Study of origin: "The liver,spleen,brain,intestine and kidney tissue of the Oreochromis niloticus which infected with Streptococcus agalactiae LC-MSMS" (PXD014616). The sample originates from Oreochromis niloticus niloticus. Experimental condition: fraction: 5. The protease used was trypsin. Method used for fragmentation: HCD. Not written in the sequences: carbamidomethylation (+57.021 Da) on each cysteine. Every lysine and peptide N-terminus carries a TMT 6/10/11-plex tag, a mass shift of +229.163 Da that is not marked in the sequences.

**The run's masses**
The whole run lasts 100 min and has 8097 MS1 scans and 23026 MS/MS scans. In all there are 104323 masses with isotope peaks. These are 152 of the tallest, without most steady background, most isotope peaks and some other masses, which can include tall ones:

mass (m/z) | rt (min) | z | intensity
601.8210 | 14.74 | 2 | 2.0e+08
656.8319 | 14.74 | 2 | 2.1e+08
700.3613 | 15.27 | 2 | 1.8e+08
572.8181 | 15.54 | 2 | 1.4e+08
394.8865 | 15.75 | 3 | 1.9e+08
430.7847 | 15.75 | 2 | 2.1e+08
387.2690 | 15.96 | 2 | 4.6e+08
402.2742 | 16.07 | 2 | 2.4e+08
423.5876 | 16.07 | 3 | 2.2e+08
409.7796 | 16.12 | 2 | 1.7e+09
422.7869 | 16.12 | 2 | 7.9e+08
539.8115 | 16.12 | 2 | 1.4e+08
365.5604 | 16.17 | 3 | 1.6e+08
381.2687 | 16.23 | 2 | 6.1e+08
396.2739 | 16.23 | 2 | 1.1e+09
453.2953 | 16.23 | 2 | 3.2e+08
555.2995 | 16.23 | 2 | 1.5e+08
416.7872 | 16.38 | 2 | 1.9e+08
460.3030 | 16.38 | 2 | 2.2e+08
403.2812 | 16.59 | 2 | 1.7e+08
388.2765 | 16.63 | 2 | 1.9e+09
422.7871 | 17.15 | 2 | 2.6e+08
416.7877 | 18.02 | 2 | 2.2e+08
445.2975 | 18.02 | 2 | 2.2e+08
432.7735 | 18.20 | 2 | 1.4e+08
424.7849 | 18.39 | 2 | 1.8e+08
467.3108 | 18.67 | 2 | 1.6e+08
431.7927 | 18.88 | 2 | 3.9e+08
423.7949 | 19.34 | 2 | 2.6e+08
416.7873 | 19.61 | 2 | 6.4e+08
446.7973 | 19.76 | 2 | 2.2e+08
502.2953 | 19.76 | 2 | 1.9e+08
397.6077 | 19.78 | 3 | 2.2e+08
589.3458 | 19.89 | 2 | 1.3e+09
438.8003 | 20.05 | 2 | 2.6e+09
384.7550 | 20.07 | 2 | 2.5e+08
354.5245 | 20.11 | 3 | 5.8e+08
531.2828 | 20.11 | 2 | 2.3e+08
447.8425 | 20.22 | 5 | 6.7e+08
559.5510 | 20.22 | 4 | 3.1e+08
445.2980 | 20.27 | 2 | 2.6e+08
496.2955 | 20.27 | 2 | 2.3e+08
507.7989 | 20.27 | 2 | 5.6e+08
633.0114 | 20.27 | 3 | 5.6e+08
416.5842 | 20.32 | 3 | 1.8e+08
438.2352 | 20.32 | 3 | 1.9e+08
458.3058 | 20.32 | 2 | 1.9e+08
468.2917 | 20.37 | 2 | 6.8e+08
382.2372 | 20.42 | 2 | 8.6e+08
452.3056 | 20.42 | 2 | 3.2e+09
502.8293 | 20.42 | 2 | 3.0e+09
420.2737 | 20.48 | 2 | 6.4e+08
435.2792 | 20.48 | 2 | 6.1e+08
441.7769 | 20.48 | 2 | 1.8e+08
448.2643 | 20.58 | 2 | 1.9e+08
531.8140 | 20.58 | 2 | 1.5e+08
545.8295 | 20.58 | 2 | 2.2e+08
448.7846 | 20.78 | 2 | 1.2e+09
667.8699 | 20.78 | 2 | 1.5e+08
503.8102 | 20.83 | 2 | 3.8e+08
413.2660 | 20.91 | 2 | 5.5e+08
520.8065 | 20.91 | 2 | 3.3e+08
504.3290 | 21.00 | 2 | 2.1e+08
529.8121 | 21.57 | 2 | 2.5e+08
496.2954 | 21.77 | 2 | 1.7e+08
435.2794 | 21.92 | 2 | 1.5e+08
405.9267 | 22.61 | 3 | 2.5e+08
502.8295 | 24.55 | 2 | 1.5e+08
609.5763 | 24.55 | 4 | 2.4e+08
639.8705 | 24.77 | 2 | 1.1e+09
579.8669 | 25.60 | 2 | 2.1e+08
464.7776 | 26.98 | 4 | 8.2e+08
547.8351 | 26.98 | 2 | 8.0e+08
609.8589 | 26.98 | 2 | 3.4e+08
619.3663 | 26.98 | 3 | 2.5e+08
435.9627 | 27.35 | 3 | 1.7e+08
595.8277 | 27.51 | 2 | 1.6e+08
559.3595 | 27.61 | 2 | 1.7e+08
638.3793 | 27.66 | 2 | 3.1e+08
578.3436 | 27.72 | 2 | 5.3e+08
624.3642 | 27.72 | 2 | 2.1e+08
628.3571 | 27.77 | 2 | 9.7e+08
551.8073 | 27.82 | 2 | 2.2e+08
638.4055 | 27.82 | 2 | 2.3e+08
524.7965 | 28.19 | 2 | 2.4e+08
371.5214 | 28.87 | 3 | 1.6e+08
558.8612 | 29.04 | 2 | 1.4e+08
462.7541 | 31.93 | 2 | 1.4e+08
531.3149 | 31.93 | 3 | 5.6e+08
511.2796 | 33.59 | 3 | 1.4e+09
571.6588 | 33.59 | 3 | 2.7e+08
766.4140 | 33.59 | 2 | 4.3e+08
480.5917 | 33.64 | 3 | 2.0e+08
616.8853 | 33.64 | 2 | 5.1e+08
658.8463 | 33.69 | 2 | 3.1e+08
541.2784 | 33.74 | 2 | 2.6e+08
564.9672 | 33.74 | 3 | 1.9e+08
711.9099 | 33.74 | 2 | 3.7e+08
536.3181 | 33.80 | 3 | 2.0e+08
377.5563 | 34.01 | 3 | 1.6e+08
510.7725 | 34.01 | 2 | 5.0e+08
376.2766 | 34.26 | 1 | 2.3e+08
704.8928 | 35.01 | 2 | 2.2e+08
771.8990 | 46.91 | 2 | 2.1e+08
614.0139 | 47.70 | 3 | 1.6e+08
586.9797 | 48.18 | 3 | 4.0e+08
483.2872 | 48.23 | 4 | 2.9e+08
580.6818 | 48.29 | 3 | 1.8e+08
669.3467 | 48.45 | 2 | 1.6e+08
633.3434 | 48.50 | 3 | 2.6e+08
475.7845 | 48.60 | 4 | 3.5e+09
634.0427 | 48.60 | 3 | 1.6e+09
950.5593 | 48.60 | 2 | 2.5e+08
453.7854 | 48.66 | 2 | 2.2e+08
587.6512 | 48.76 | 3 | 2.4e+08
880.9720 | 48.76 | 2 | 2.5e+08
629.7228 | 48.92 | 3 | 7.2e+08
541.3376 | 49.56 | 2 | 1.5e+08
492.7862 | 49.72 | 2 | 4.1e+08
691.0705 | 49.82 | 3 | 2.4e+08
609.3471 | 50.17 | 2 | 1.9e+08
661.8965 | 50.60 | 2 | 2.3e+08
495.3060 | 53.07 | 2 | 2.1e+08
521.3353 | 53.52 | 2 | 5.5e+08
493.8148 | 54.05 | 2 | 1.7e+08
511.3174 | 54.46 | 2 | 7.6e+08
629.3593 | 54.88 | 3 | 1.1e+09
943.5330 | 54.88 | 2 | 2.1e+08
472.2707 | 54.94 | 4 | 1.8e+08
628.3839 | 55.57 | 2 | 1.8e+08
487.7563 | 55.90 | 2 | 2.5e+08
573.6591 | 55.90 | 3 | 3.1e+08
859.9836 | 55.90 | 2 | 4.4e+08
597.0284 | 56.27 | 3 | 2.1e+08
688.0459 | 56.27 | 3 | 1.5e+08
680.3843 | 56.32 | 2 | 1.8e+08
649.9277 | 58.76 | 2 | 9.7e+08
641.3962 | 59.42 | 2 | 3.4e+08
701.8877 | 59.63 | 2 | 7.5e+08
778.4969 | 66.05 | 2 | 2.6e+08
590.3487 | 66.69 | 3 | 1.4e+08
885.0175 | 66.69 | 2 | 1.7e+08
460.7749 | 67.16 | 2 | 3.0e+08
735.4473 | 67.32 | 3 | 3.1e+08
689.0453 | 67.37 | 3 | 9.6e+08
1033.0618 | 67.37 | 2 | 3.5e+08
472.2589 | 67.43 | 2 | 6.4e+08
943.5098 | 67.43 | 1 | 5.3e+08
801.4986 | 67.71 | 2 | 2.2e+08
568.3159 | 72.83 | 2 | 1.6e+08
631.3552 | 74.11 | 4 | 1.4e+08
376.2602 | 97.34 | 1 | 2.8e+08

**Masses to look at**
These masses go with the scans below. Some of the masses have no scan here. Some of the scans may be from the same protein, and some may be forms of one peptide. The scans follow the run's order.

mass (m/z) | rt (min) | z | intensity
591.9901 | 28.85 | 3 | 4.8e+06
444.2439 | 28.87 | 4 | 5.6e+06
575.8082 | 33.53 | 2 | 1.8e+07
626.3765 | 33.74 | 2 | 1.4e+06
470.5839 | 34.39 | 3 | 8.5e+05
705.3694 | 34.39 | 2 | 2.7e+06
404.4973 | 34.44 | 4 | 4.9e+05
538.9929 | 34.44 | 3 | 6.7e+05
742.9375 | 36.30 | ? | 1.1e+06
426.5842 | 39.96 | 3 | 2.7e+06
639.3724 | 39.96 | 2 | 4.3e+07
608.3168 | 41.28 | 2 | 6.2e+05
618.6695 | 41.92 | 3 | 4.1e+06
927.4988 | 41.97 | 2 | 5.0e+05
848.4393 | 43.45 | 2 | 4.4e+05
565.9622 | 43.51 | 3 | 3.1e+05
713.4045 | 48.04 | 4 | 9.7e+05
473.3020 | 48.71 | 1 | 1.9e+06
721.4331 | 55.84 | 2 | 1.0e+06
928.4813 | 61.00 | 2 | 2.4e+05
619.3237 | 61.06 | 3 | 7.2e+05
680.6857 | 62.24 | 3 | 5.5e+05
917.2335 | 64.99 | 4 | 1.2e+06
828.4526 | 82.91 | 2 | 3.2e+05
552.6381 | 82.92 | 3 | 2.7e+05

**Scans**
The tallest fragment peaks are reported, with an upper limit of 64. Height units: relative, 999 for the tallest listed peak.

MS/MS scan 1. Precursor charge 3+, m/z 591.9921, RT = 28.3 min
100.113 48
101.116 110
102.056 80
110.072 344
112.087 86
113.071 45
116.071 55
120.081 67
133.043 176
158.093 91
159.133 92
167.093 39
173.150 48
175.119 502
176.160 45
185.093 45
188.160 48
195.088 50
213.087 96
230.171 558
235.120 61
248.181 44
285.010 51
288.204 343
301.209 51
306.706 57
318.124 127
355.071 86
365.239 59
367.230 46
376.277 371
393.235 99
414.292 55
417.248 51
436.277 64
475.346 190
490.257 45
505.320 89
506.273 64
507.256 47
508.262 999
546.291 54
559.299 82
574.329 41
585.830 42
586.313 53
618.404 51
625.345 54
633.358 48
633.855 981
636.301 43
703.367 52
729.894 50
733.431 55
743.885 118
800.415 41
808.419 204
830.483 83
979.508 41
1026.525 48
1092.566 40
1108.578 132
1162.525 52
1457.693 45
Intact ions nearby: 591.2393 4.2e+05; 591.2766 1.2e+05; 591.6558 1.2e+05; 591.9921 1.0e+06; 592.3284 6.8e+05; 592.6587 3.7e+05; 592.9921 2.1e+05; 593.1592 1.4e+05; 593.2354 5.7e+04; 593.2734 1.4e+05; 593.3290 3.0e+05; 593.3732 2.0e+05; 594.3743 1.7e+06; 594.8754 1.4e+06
Labelled peaks: y1+ (175.119), y2+ (288.204), y3+ (417.248), y4+ (546.291), y8++ (633.855), b1+ (393.235), b2+ (508.262), b8++ (743.885), y1-NH3+ (158.093), y8-NH3++ (625.345), a1+ (365.239), parent-NH3+++ (586.313), int(DP-CO) (185.093), int(DP) (213.087), int(PH) (235.120), int(PHKEEE) (979.508), immonium E (102.056), immonium H (110.072), immonium R-NH3 (112.087), whole tag (230.171)
Best candidate: YDPHKEEELR
Posterior probability: 99%
Alternative assignments: none in contention
Source protein: Calponin (CNN1, I3JMP3)

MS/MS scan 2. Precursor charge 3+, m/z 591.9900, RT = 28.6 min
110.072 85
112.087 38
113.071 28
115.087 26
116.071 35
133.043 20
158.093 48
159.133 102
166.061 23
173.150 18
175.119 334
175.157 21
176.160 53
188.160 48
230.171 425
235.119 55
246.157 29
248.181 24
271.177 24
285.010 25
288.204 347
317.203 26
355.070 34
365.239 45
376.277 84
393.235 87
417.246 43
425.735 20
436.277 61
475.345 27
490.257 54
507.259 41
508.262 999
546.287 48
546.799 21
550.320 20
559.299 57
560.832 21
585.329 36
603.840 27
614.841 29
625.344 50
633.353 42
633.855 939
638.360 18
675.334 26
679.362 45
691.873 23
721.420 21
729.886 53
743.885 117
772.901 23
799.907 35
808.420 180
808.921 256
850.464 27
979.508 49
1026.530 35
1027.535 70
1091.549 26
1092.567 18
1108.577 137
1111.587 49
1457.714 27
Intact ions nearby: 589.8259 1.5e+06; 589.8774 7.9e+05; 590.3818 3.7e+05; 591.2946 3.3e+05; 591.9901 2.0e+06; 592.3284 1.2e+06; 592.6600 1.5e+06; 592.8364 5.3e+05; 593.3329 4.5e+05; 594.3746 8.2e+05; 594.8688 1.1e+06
The same precursor as scan 1 and at about the same time. Shared peaks include scan 1's b1+, b2+, b8++, y1+, y2+, y3+, y4+ and y8++.
Labelled peaks: y1+ (175.119), y2+ (288.204), y3+ (417.246), y4+ (546.287), y5+ (675.334), y7++ (585.329), y8++ (633.855), b1+ (393.235), b2+ (508.262), b5++ (550.320), b6++ (614.841), b7++ (679.362), b8++ (743.885), y1-NH3+ (158.093), y2-NH3+ (271.177), y8-NH3++ (625.344), a1+ (365.239), int(PH) (235.119), int(PHKE) (721.420), int(PHKEE) (850.464), int(PHKEEE) (979.508), immonium H (110.072), immonium R-NH3 (112.087), whole tag (230.171)
Best candidate: YDPHKEEELR
Posterior probability: 99%
Alternative assignments: none in contention
Source protein: Calponin (CNN1, I3JMP3)

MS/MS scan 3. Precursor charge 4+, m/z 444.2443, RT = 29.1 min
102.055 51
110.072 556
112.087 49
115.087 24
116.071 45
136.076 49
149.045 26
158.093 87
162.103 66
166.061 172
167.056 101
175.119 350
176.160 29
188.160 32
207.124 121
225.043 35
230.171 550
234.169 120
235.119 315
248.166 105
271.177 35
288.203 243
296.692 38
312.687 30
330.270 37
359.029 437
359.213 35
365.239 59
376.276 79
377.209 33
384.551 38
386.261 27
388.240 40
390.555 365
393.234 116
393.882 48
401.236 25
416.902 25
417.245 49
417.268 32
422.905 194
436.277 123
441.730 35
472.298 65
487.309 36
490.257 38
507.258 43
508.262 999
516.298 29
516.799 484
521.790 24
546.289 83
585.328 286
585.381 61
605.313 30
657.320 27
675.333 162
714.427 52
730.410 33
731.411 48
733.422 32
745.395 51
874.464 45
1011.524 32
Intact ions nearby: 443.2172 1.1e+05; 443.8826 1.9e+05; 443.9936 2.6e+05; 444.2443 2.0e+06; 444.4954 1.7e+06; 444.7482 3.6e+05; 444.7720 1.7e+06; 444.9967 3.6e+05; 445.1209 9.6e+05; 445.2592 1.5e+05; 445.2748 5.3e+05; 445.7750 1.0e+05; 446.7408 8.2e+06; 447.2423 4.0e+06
The same neutral mass as scan 2, in a different charge state and at about the same time. Recurring here: scan 2's b1+, b2+, y1+, y2+, y3+, y4+, y5+ and y7++.
Labelled peaks: y1+ (175.119), y2+ (288.203), y3+ (417.245), y4+ (546.289), y5+ (675.333), y6++ (516.799), y7++ (585.328), y7+++ (390.555), y8+++ (422.905), b1+ (393.234), b2+ (508.262), b3+ (605.313), y1-NH3+ (158.093), y2-NH3+ (271.177), y5-H2O+ (657.320), a1+ (365.239), int(PH-CO) (207.124), int(PH) (235.119), int(KE) (487.309), int(KEEE) (745.395), immonium E (102.055), immonium H (110.072), immonium R-NH3 (112.087), immonium Y (136.076), whole tag (230.171)
Best candidate: YDPHKEEELR
Posterior probability: 99%
Alternative assignments: none in contention
Source protein: Calponin (CNN1, I3JMP3)

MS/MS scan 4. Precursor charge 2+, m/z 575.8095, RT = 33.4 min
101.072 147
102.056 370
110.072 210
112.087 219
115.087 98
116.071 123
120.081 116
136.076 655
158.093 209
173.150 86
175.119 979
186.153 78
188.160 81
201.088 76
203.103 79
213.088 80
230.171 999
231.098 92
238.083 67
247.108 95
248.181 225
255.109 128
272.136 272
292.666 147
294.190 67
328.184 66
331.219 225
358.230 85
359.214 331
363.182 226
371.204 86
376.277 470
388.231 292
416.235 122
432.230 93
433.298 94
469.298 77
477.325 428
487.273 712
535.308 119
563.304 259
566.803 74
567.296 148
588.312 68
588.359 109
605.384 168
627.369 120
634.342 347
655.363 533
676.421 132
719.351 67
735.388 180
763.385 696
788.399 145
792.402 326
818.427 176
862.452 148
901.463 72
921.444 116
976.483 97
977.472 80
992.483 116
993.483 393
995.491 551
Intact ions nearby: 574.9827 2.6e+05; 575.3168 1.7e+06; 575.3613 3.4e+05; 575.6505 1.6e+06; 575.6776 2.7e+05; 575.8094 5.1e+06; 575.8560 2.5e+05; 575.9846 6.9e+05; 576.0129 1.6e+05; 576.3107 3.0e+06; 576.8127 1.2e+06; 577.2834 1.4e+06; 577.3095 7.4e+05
Labelled peaks: y1+ (175.119), y3+ (388.231), y5+ (588.312), y7+ (792.402), b1+ (359.214), b2+ (416.235), b3+ (563.304), b4+ (634.342), b5+ (763.385), b6+ (862.452), y1-NH3+ (158.093), y2-NH3+ (272.136), y3-NH3+ (371.204), a1+ (331.219), a3+ (535.308), a5+ (735.388), parent-H2O++ (566.803), parent-NH3++ (567.296), immonium E (102.056), immonium R-NH3 (112.087), immonium F (120.081), whole tag (230.171)
Best candidate: EGFAEVNR
Posterior probability: 99%
Alternative assignments: none in contention
Source protein: EGF-like domain-containing protein (A0A669CEC5)
Another precursor seems to contribute: EQPAYTEAQTK/3 at m/z 575.32, with y1+ (376.277), y2+ (477.325), b2+ (487.273), y3+ (605.384), b4+ (655.363), y4+ (676.421), b5+ (818.427)

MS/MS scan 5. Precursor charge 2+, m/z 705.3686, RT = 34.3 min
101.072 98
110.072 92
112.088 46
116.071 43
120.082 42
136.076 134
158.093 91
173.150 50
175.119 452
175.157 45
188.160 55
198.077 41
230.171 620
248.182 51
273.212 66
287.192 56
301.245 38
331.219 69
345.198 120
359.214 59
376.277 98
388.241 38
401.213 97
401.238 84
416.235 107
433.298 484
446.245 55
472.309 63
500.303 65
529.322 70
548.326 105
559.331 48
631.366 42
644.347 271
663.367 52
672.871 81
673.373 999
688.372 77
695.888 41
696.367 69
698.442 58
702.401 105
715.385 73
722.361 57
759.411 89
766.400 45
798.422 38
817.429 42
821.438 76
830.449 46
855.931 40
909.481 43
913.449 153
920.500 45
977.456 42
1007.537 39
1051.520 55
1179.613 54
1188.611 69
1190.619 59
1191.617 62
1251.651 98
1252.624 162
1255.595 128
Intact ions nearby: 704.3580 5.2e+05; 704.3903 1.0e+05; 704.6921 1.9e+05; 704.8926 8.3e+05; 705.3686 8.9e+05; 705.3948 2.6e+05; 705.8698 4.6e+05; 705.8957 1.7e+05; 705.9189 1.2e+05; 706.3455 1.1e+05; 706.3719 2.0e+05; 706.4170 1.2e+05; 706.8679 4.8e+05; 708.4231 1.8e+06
Labelled peaks: y1+ (175.119), y6+ (722.361), y9+ (1051.520), b1+ (359.214), b2+ (446.245), b3+ (559.331), b4+ (688.372), b5+ (759.411), b6+ (830.449), y1-NH3+ (158.093), a1+ (331.219), parent-H2O++ (696.367), immonium Q (101.072), immonium R-NH3 (112.088), immonium Y (136.076), whole tag (230.171)
Best candidate: ESIEAAQNYR
Posterior probability: 99%
Alternative assignments: none in contention
Source protein: Cytokine receptor-like factor 3 (CRLF3, A0A669D943)
Another precursor seems to contribute: GNVYTGVSQVR/2 at m/z 704.89, with b2+ (401.238), b3+ (500.303), b4+ (663.367), b6+ (821.438), y8+ (909.481), b8+ (1007.537)

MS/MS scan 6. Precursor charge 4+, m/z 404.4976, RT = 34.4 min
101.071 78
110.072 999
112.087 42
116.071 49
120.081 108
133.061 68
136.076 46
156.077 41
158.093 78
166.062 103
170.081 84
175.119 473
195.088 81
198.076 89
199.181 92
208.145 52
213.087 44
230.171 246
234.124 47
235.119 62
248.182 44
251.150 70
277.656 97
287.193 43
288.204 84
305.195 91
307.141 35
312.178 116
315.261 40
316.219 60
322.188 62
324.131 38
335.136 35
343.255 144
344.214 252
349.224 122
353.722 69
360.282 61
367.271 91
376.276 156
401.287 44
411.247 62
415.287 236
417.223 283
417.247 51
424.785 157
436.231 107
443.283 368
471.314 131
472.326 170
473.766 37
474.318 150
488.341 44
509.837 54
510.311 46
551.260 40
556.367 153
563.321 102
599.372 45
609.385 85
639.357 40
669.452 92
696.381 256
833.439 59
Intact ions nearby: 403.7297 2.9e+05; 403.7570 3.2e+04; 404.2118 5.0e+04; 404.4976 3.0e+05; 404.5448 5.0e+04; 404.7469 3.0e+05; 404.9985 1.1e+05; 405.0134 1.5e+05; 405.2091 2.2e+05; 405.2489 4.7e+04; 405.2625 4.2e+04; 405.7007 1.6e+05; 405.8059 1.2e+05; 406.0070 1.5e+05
Labelled peaks: y1+ (175.119), y2+ (312.178), y3+ (411.247), y4+ (510.311), y5+ (639.357), y6+ (696.381), y7+ (833.439), y7++ (417.223), y8++ (473.766), b1+ (287.193), b2+ (344.214), b3+ (443.283), b4+ (556.367), b5+ (669.452), y1-NH3+ (158.093), a2+ (316.219), a3+ (415.287), int(HG) (195.088), int(IH) (251.150), int(HGE) (324.131), immonium H (110.072), immonium R-NH3 (112.087), whole tag (230.171)
Best candidate: GGVILIHGEVVHR
Posterior probability: 99%
Alternative assignments: none in contention
Source protein: Phytanoyl-CoA dioxygenase domain-containing protein 1 (PHYHD1, A0A669AVR9)

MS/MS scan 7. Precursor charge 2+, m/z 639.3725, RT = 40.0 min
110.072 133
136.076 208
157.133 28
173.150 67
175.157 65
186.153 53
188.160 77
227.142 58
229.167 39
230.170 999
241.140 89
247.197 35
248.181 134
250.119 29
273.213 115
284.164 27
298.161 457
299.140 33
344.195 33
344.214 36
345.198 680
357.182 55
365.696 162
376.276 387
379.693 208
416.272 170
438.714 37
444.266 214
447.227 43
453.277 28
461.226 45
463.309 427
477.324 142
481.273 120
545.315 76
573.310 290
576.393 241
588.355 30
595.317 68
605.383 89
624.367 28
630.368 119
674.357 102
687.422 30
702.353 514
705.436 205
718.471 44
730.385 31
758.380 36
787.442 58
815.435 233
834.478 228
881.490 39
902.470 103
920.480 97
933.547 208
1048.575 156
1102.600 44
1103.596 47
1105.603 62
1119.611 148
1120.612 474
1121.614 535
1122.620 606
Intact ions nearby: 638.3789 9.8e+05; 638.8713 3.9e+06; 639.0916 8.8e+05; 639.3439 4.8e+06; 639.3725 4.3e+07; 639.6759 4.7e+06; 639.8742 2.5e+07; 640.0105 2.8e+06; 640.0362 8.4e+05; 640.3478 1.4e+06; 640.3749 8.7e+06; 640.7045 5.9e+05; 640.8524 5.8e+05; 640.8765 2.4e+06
Labelled peaks: y1+ (376.276), y2+ (463.309), y3+ (576.393), y4+ (705.436), y5+ (834.478), y6+ (933.547), b1+ (345.198), b2+ (444.266), b3+ (573.310), b4+ (702.353), b5+ (815.435), b6+ (902.470), y4-H2O+ (687.422), y4-H2O++ (344.214), a2+ (416.272), a3+ (545.315), a4+ (674.357), a5+ (787.442), parent-H2O++ (630.368), whole tag (230.170)
Best candidate: DVEEISK
Posterior probability: 99%
Alternative assignments: none in contention
Source protein: EGF-like domain-containing protein (A0A669CEC5)
Another precursor seems to contribute: GGHNYYYNLQTK/3 at m/z 639.34, with y2+ (477.324), b3+ (481.273), b4+ (595.317), y3+ (605.383), y4+ (718.471), b5+ (758.380)

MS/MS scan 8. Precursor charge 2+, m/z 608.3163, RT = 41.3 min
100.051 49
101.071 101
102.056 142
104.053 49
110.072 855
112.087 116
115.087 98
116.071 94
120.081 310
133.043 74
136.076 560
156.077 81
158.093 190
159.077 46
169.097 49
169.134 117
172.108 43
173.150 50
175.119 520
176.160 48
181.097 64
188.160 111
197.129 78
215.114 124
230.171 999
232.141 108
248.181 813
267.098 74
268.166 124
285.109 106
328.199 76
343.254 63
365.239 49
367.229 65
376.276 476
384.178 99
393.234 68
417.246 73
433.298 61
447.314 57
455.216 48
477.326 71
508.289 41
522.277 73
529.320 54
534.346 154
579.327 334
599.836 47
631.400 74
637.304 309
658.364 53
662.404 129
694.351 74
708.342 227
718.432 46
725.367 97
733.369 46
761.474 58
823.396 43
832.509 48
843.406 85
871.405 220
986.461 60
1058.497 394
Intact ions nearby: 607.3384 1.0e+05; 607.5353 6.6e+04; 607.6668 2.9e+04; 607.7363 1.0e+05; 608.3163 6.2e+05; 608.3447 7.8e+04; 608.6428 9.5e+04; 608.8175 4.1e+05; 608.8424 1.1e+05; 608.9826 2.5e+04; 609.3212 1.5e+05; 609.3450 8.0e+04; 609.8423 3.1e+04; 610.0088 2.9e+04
Labelled peaks: y1+ (175.119), y2+ (232.141), y4+ (508.289), y5+ (579.327), y6+ (694.351), y7+ (823.396), b1+ (393.234), b2+ (522.277), b3+ (637.304), b4+ (708.342), b5+ (871.405), y1-NH3+ (158.093), y2-NH3+ (215.114), y3-NH3+ (328.199), a1+ (365.239), a5+ (843.406), immonium E (102.056), immonium R-NH3 (112.087), immonium Y (136.076), whole tag (230.171)
Best candidate: YEDAYIGR
Posterior probability: 99%
Alternative assignments: none in contention
Source protein: Cytokine receptor-like factor 3 (CRLF3, A0A669D943)

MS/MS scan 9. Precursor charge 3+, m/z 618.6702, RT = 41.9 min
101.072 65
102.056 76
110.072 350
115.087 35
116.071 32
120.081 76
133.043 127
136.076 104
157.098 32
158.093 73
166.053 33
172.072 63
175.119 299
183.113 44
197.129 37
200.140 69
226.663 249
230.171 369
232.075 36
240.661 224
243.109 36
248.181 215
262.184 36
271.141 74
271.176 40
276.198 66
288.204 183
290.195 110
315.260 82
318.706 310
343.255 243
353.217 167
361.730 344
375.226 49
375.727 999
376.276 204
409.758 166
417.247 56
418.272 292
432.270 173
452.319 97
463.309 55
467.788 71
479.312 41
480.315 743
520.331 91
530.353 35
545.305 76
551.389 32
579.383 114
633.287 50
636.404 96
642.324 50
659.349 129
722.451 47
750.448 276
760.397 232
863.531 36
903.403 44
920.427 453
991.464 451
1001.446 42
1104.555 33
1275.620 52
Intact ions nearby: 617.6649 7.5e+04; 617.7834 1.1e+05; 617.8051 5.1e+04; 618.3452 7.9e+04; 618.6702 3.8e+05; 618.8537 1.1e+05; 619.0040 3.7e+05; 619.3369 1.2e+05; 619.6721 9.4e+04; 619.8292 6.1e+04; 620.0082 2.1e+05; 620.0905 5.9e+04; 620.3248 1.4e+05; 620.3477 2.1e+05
Labelled peaks: y1+ (175.119), y2+ (288.204), y3+ (417.247), y4+ (545.305), y5+ (659.349), y6+ (760.397), y7+ (920.427), y8+ (991.464), y9+ (1104.555), y11+ (1275.620), b1+ (343.255), b2+ (480.315), b2++ (240.661), b3+ (579.383), b3++ (290.195), b4+ (636.404), b4++ (318.706), b5+ (750.448), b5++ (375.727), b6+ (863.531), b6++ (432.270), b7++ (467.788), y1-NH3+ (158.093), y2-NH3+ (271.176), y5-NH3+ (642.324), y7-NH3+ (903.403), a1+ (315.260), a2+ (452.319), a3+ (551.389), a5+ (722.451), int(VG) (157.098), int(GN) (172.072), int(AC) (232.075), int(NQ) (243.109), int(VGN) (271.141), immonium Q (101.072), immonium E (102.056), immonium H (110.072), immonium C(cam) (133.043), whole tag (230.171)
Best candidate: LHVGNIACTNQELR
Posterior probability: 99%
Alternative assignments: none in contention
Source protein: RNA binding motif protein 4.1 (rbm4.1, I3KFA0)

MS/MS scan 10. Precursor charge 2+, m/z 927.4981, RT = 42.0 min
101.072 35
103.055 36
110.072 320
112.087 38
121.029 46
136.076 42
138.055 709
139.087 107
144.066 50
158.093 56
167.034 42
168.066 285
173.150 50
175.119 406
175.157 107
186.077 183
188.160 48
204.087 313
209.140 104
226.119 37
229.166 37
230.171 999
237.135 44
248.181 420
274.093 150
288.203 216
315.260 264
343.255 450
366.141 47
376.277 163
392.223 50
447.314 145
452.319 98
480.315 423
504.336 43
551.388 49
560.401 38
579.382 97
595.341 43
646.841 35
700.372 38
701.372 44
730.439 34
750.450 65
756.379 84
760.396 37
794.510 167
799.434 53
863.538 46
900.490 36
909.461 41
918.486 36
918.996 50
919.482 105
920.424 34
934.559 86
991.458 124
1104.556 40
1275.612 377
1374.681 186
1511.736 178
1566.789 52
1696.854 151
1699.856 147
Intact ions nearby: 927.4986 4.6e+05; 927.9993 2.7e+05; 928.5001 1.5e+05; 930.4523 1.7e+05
Same neutral mass as scan 9, at another charge and at about the same time. Recurring here: that scan's b6+, y1+, y2+, y6+, y7+, y8+, y9+ and y11+.
Labelled peaks: y1+ (175.119), y2+ (288.203), y6+ (760.396), y7+ (920.424), y8+ (991.458), y9+ (1104.556), y11+ (1275.612), y12+ (1374.681), y13+ (1511.736), y13++ (756.379), b1+ (343.255), b2+ (480.315), b3+ (579.382), b5+ (750.450), b6+ (863.538), b7+ (934.559), b12+ (1566.789), y1-NH3+ (158.093), b10-NH3++ (646.841), a1+ (315.260), a2+ (452.319), a3+ (551.388), parent-H2O++ (918.486), parent-NH3++ (918.996), int(HV-CO) (209.140), int(HV) (237.135), immonium Q (101.072), immonium H (110.072), immonium R-NH3 (112.087), whole tag (230.171)
Best candidate: LHVGNIACTNQELR
Posterior probability: 99%
Alternative assignments: none in contention
Source protein: RNA binding motif protein 4.1 (rbm4.1, I3KFA0)

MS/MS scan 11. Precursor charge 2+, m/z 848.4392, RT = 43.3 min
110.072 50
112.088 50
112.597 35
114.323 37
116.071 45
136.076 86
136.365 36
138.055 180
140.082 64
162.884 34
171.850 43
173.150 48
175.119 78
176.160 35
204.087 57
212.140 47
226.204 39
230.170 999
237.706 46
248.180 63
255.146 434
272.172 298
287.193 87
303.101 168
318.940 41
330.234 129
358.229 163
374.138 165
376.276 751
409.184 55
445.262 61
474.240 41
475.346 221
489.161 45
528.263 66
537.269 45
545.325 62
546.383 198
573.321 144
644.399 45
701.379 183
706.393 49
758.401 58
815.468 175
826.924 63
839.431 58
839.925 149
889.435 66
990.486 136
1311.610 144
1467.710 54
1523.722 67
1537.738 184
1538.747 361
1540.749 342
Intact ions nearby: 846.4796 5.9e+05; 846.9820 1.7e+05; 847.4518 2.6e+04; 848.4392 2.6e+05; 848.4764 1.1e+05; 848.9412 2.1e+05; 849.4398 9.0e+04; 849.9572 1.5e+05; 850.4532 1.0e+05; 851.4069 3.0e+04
Labelled peaks: y1+ (175.119), y2+ (272.172), y6+ (706.393), b1+ (287.193), b2+ (358.229), b3+ (445.262), b4+ (573.321), b5+ (701.379), b6+ (758.401), b7+ (889.435), b8+ (990.486), y2-NH3+ (255.146), a2+ (330.234), a4+ (545.325), parent-H2O++ (839.431), parent-NH3++ (839.925), immonium R-NH3 (112.088), immonium Y (136.076), whole tag (230.170)
Best candidate: GASQQGMTTYGLPR
Posterior probability: 99%
Alternative assignments: none in contention
Source protein: Calponin (CNN1, I3JMP3)

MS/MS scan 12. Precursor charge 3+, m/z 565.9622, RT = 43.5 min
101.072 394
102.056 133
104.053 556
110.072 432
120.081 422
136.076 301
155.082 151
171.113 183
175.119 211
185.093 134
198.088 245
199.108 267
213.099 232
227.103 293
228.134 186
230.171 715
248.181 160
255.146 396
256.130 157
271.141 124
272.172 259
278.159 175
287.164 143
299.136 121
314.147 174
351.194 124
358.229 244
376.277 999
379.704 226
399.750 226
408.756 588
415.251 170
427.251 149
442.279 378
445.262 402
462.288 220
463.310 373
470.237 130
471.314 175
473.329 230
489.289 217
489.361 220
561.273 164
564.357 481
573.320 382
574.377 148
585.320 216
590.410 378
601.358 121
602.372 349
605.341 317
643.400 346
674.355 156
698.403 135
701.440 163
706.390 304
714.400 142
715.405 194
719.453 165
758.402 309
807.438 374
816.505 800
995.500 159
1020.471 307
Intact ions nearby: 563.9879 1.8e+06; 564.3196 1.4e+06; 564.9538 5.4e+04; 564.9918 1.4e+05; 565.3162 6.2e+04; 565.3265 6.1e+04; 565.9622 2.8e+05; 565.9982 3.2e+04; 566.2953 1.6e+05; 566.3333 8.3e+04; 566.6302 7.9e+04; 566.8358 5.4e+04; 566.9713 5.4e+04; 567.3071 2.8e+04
The same neutral mass as scan 11, at another charge and at about the same time. Recurring here: scan 11's b2+, b3+, b4+, b6+, y1+, y2+ and y6+.
Labelled peaks: y1+ (175.119), y2+ (272.172), y4+ (442.279), y5+ (605.341), y6+ (706.390), y7+ (807.438), y9+ (995.500), b2+ (358.229), b3+ (445.262), b4+ (573.320), b6+ (758.402), y2-NH3+ (255.146), b3-H2O+ (427.251), int(QQG) (314.147), immonium Q (101.072), immonium M (104.053), immonium Y (136.076), whole tag (230.171)
Best candidate: GASQQGMTTYGLPR
Posterior probability: 99%
Alternative assignments: none in contention
Source protein: Calponin (CNN1, I3JMP3)

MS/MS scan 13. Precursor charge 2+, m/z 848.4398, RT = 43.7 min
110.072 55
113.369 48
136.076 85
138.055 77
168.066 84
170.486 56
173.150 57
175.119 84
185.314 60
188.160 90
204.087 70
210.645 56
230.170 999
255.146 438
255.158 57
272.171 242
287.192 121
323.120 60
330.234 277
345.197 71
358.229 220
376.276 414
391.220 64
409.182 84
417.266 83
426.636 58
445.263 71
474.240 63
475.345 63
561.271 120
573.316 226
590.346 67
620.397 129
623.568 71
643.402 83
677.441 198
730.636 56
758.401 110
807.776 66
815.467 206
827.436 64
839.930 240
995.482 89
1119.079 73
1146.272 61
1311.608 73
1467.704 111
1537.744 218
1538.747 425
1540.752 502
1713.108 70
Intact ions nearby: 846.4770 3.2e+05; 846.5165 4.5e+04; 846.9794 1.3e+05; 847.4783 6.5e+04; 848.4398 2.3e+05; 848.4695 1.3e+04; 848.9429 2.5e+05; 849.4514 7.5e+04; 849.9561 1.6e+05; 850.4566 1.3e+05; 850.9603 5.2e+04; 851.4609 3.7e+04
Same neutral mass as scan 12, at another charge and at about the same time. The peaks in common include that scan's b2+, b3+, b4+, b6+, y1+ and y2+.
Labelled peaks: y1+ (175.119), y2+ (272.171), b1+ (287.192), b2+ (358.229), b3+ (445.263), b4+ (573.316), b6+ (758.401), b11+ (1311.608), y2-NH3+ (255.146), a2+ (330.234), a3+ (417.266), parent-NH3++ (839.930), immonium Y (136.076), whole tag (230.170)
Best candidate: GASQQGMTTYGLPR
Posterior probability: 99%
Alternative assignments: none in contention
Source protein: Calponin (CNN1, I3JMP3)

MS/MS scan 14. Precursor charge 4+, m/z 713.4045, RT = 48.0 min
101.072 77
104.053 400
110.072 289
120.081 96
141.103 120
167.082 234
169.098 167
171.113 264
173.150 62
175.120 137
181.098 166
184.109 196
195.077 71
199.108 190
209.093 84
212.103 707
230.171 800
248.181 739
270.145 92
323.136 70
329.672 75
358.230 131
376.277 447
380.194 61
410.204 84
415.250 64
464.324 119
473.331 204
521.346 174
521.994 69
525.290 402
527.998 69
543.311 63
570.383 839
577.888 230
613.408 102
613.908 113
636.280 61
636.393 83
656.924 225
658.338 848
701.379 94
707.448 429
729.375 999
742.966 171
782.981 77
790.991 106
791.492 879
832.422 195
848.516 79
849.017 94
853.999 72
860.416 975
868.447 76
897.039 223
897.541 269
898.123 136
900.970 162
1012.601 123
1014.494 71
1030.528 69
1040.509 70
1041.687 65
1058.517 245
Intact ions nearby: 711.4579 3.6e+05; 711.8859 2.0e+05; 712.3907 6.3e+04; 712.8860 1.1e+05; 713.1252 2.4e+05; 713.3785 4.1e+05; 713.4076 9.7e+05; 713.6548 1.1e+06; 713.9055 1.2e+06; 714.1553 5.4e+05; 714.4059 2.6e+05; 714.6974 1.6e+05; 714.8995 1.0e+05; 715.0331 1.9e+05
Labelled peaks: y1+ (376.277), y2+ (473.331), y3+ (570.383), y4++ (464.324), y5+ (1041.687), y5++ (521.346), y6++ (577.888), y7++ (613.408), y8++ (656.924), y9++ (707.448), y10++ (742.966), y11++ (791.492), y11+++ (527.998), y12++ (848.516), y13++ (897.039), b1+ (358.230), b2+ (415.250), b3+ (543.311), b4+ (658.338), b5+ (729.375), b6+ (860.416), b8+ (1058.517), y11-NH3++ (782.981), b8-H2O+ (1040.509), a5+ (701.379), a6+ (832.422), a8+ (1030.528), int(PA-CO) (141.103), int(PA) (169.098), int(PT-CO) (171.113), int(PT-H2O) (181.098), int(PN-CO) (184.109), int(PT) (199.108), int(PN) (212.103), int(PAT) (270.145), int(PNPA) (380.194), int(PTPN) (410.204), immonium Q (101.072), immonium M (104.053), whole tag (230.171), y7++ isotope (613.908), y12++ isotope (849.017), y13++ isotope (897.541)
Best candidate: QGQDAMPTPNPATSALNKPPK
Posterior probability: 90%
Alternative assignments: none in contention
Source protein: Microtubule-associated protein RP/EB family member 1 (MAPRE1, A0A669CPG3)

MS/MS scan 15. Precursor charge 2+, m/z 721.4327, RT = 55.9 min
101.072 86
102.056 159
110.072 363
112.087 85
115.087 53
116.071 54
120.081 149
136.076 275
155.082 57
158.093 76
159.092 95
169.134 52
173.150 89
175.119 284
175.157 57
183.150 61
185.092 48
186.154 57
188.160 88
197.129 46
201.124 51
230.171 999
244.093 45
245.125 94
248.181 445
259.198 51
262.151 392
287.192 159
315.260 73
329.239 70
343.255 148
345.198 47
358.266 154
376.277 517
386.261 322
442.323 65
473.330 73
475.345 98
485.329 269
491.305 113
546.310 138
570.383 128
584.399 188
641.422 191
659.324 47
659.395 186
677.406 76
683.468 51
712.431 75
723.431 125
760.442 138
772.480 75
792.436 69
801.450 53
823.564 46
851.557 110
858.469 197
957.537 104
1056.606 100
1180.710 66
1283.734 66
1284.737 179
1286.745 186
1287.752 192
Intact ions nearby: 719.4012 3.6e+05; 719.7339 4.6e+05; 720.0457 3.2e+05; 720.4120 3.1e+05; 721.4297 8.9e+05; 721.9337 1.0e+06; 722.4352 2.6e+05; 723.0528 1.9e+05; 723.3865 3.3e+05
Labelled peaks: y1+ (175.119), y2+ (262.151), y7+ (801.450), y8+ (858.469), y9+ (957.537), y10+ (1056.606), b1+ (287.192), b2+ (386.261), b3+ (485.329), b4+ (584.399), b5+ (641.422), b7+ (851.557), b10+ (1180.710), y1-NH3+ (158.093), y2-NH3+ (245.125), a1+ (259.198), a2+ (358.266), a7+ (823.564), parent-H2O++ (712.431), immonium E (102.056), immonium R-NH3 (112.087), whole tag (230.171)
Best candidate: GVVVGPILSESR
Posterior probability: 99%
Alternative assignments: none in contention
Source protein: Cartilage acidic protein 1a (CRTAC1, A0A669D8A8)

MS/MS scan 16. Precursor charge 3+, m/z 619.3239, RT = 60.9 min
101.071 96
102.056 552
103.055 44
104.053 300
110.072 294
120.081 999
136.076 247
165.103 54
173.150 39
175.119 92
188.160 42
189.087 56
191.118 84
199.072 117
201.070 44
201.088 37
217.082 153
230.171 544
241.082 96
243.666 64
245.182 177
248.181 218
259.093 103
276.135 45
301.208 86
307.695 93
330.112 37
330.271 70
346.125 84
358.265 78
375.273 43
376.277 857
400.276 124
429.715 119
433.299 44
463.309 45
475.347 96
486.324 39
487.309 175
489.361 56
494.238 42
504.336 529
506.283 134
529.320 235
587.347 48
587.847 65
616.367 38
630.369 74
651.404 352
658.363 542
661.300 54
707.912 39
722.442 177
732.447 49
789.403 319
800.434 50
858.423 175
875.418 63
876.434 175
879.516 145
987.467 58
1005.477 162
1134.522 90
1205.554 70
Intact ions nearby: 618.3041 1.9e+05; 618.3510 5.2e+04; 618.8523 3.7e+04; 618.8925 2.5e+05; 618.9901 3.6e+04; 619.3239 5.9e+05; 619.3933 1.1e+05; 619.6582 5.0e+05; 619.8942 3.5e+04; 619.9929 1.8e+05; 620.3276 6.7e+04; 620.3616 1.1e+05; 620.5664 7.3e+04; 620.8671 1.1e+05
Labelled peaks: y1+ (376.277), y2+ (504.336), y3+ (651.404), y4+ (722.442), b1+ (301.208), b2+ (400.276), b3+ (529.320), b4+ (658.363), b5+ (789.403), b6+ (876.434), b7+ (1005.477), b8+ (1134.522), b9+ (1205.554), y1-H2O+ (358.265), y2-H2O+ (486.324), y2-NH3+ (487.309), b6-H2O+ (858.423), b7-H2O+ (987.467), a4+ (630.369), int(SE-CO) (189.087), int(SE-H2O) (199.072), int(EA) (201.088), int(SE) (217.082), int(EE-H2O) (241.082), int(EE) (259.093), int(FQ) (276.135), int(SEE) (346.125), immonium Q (101.071), immonium E (102.056), immonium M (104.053), immonium F (120.081), whole tag (230.171)
Best candidate: AVEEMSEEAFQK
Posterior probability: 99%
Alternative assignments: none in contention
Source protein: Insulin-degrading enzyme (IDE, I3KC23)

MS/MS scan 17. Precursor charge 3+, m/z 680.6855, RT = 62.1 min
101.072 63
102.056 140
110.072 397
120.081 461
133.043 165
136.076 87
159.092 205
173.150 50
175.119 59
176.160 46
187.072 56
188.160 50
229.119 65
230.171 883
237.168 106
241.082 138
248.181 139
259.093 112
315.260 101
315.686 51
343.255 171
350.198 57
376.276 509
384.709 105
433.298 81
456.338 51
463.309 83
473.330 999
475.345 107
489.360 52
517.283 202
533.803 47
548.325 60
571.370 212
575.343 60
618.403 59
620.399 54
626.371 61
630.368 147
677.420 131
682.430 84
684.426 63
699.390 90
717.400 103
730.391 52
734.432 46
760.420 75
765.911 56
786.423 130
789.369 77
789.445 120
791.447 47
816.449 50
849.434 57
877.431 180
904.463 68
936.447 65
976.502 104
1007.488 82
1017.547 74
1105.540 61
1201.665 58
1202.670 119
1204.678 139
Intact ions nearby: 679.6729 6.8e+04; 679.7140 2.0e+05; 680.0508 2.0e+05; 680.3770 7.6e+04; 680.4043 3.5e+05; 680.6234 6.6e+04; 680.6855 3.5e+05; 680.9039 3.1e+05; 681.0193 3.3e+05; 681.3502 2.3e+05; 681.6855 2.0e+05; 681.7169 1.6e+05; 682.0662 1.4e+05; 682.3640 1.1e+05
Labelled peaks: y1+ (376.276), y2+ (473.330), y2++ (237.168), y3+ (620.399), y4+ (677.420), b3+ (517.283), b4+ (630.368), b5+ (717.400), b6+ (877.431), b7+ (976.502), b8+ (1105.540), b5-H2O+ (699.390), a6+ (849.434), immonium E (102.056), immonium F (120.081), immonium C(cam) (133.043), whole tag (230.171)
Best candidate: SAELSCVEEEGFPK
Posterior probability: 99%
Alternative assignments: none in contention
Source protein: Junctional adhesion molecule 3b (JAM3, I3KFJ0)

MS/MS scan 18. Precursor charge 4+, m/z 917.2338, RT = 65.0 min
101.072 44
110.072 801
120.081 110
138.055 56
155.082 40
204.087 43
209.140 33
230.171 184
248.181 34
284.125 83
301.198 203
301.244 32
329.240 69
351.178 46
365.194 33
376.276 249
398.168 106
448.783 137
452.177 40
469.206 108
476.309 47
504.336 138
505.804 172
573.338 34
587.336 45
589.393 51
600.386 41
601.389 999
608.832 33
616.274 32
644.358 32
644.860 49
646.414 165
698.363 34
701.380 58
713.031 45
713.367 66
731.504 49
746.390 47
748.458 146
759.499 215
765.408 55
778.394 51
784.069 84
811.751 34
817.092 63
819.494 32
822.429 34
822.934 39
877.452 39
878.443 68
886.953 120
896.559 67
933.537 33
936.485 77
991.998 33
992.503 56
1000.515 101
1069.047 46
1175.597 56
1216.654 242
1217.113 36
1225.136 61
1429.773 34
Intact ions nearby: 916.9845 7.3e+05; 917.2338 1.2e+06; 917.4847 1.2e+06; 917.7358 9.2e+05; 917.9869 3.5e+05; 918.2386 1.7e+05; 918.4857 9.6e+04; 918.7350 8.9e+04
Labelled peaks: y1+ (376.276), y2+ (504.336), y3+ (601.389), y3++ (301.198), y4+ (748.458), y5+ (819.494), y6+ (933.537), y9+ (1216.654), y9++ (608.832), y11+ (1429.773), b1+ (329.240), b2+ (476.309), b3+ (589.393), b4+ (646.414), b5+ (759.499), b6+ (896.559), b6++ (448.783), b7++ (505.804), b8++ (587.336), b9++ (644.358), b10++ (701.380), b11++ (765.408), b12++ (822.429), b13++ (886.953), b14++ (936.485), b15++ (1000.515), b16++ (1069.047), b16+++ (713.031), b18++ (1175.597), b18+++ (784.069), b19++ (1225.136), b19+++ (817.092), b13-NH3++ (878.443), b15-NH3++ (991.998), a1+ (301.244), a5+ (731.504), int(PG) (155.082), int(PGE) (284.125), int(HVN) (351.178), int(LHN) (365.194), int(PGEN) (398.168), int(PGENA) (469.206), int(PGENAF) (616.274), immonium Q (101.072), immonium H (110.072), immonium F (120.081), whole tag (230.171), b9++ isotope (644.860), b16+++ isotope (713.367), b12++ isotope (822.934), b15-NH3++ isotope (992.503)
Best candidate: VFLGLHNYNNQNEVQHVNVPGENAFPQK as its M+1 isotope
Posterior probability: 99%
Alternative assignments: none in contention
Source protein: trypsin (LOC100692510, I3J2G4)

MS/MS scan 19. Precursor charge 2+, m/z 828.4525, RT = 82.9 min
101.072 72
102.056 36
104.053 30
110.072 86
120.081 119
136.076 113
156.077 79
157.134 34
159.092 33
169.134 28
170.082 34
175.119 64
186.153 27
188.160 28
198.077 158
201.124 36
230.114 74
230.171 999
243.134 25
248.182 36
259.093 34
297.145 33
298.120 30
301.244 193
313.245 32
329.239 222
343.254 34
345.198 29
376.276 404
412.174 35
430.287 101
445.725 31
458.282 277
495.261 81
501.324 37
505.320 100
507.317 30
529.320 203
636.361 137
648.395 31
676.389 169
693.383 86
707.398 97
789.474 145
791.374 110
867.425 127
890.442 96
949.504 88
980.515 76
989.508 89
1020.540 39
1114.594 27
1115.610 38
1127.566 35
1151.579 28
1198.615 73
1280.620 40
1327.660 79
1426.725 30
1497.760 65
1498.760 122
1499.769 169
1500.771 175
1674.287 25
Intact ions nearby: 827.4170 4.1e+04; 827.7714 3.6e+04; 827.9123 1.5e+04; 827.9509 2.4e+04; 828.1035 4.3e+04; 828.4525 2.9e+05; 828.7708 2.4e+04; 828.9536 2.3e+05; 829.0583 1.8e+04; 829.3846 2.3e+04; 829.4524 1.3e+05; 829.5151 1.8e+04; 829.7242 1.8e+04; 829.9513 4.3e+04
Labelled peaks: y1+ (376.276), y2+ (505.320), y3+ (636.361), y4+ (707.398), y5+ (867.425), y6+ (980.515), y8+ (1198.615), y9+ (1327.660), b1+ (329.239), b2+ (458.282), b3+ (529.320), b4+ (676.389), b5+ (789.474), b6+ (949.504), b7+ (1020.540), b8+ (1151.579), b9+ (1280.620), a1+ (301.244), a2+ (430.287), a3+ (501.324), a4+ (648.395), immonium E (102.056), immonium M (104.053), immonium F (120.081), whole tag (230.171)
Best candidate: VEAFLCAMEK
Posterior probability: 99%
Alternative assignments: none in contention
Source protein: Insulin-degrading enzyme (IDE, I3KC23)

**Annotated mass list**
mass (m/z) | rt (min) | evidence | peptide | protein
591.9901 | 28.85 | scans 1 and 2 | YDPHKEEELR | CNN1
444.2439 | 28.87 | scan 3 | YDPHKEEELR | CNN1
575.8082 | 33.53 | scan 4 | EGFAEVNR | EGF-like domain-containing protein (A0A669CEC5)
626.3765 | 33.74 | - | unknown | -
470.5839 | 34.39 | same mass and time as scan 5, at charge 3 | ESIEAAQNYR | CRLF3
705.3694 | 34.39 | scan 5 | ESIEAAQNYR | CRLF3
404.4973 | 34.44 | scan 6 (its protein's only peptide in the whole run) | GGVILIHGEVVHR | PHYHD1 (rests on one peptide)
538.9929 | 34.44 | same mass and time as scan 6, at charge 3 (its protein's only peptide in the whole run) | GGVILIHGEVVHR | PHYHD1 (rests on one peptide)
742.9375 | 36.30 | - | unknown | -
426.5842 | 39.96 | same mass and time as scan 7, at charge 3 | DVEEISK | EGF-like domain-containing protein (A0A669CEC5)
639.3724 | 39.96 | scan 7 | DVEEISK | EGF-like domain-containing protein (A0A669CEC5)
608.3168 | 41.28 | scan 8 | YEDAYIGR | CRLF3
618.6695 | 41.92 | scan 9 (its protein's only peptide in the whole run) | LHVGNIACTNQELR | rbm4.1 (rests on one peptide)
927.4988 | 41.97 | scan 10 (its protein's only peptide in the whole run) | LHVGNIACTNQELR | rbm4.1 (rests on one peptide)
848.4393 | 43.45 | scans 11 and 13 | GASQQGMTTYGLPR | CNN1
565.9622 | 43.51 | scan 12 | GASQQGMTTYGLPR | CNN1
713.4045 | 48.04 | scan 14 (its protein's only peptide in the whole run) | QGQDAMPTPNPATSALNKPPK | MAPRE1 (rests on one peptide)
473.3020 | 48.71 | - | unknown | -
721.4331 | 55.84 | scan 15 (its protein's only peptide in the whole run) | GVVVGPILSESR | CRTAC1 (rests on one peptide)
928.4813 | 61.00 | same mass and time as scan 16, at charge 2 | AVEEMSEEAFQK | IDE
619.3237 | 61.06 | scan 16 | AVEEMSEEAFQK | IDE
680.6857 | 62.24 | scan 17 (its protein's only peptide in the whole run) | SAELSCVEEEGFPK | JAM3 (rests on one peptide)
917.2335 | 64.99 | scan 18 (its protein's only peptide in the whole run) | VFLGLHNYNNQNEVQHVNVPGENAFPQK as its M+1 isotope | trypsin (I3J2G4) (rests on one peptide)
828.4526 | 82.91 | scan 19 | VEAFLCAMEK | IDE
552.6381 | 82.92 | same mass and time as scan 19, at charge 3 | VEAFLCAMEK | IDE

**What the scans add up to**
- Scans 1, 2, 3, 11, 12 and 13: 2 peptides of Calponin (CNN1, I3JMP3). These scans cover residues 25-34 and 252-265 of its 302 residues.
- Scans 4 and 7: 2 peptides of EGF-like domain-containing protein (A0A669CEC5). These scans cover residues 53-60 and 233-239 of its 490 residues.
- Scans 5 and 8: 2 peptides of Cytokine receptor-like factor 3 (CRLF3, A0A669D943). These scans cover residues 14-23 and 221-228 of its 471 residues.
- Scans 16 and 19: 2 peptides of Insulin-degrading enzyme (IDE, I3KC23). These scans cover residues 852-873 of its 1008 residues.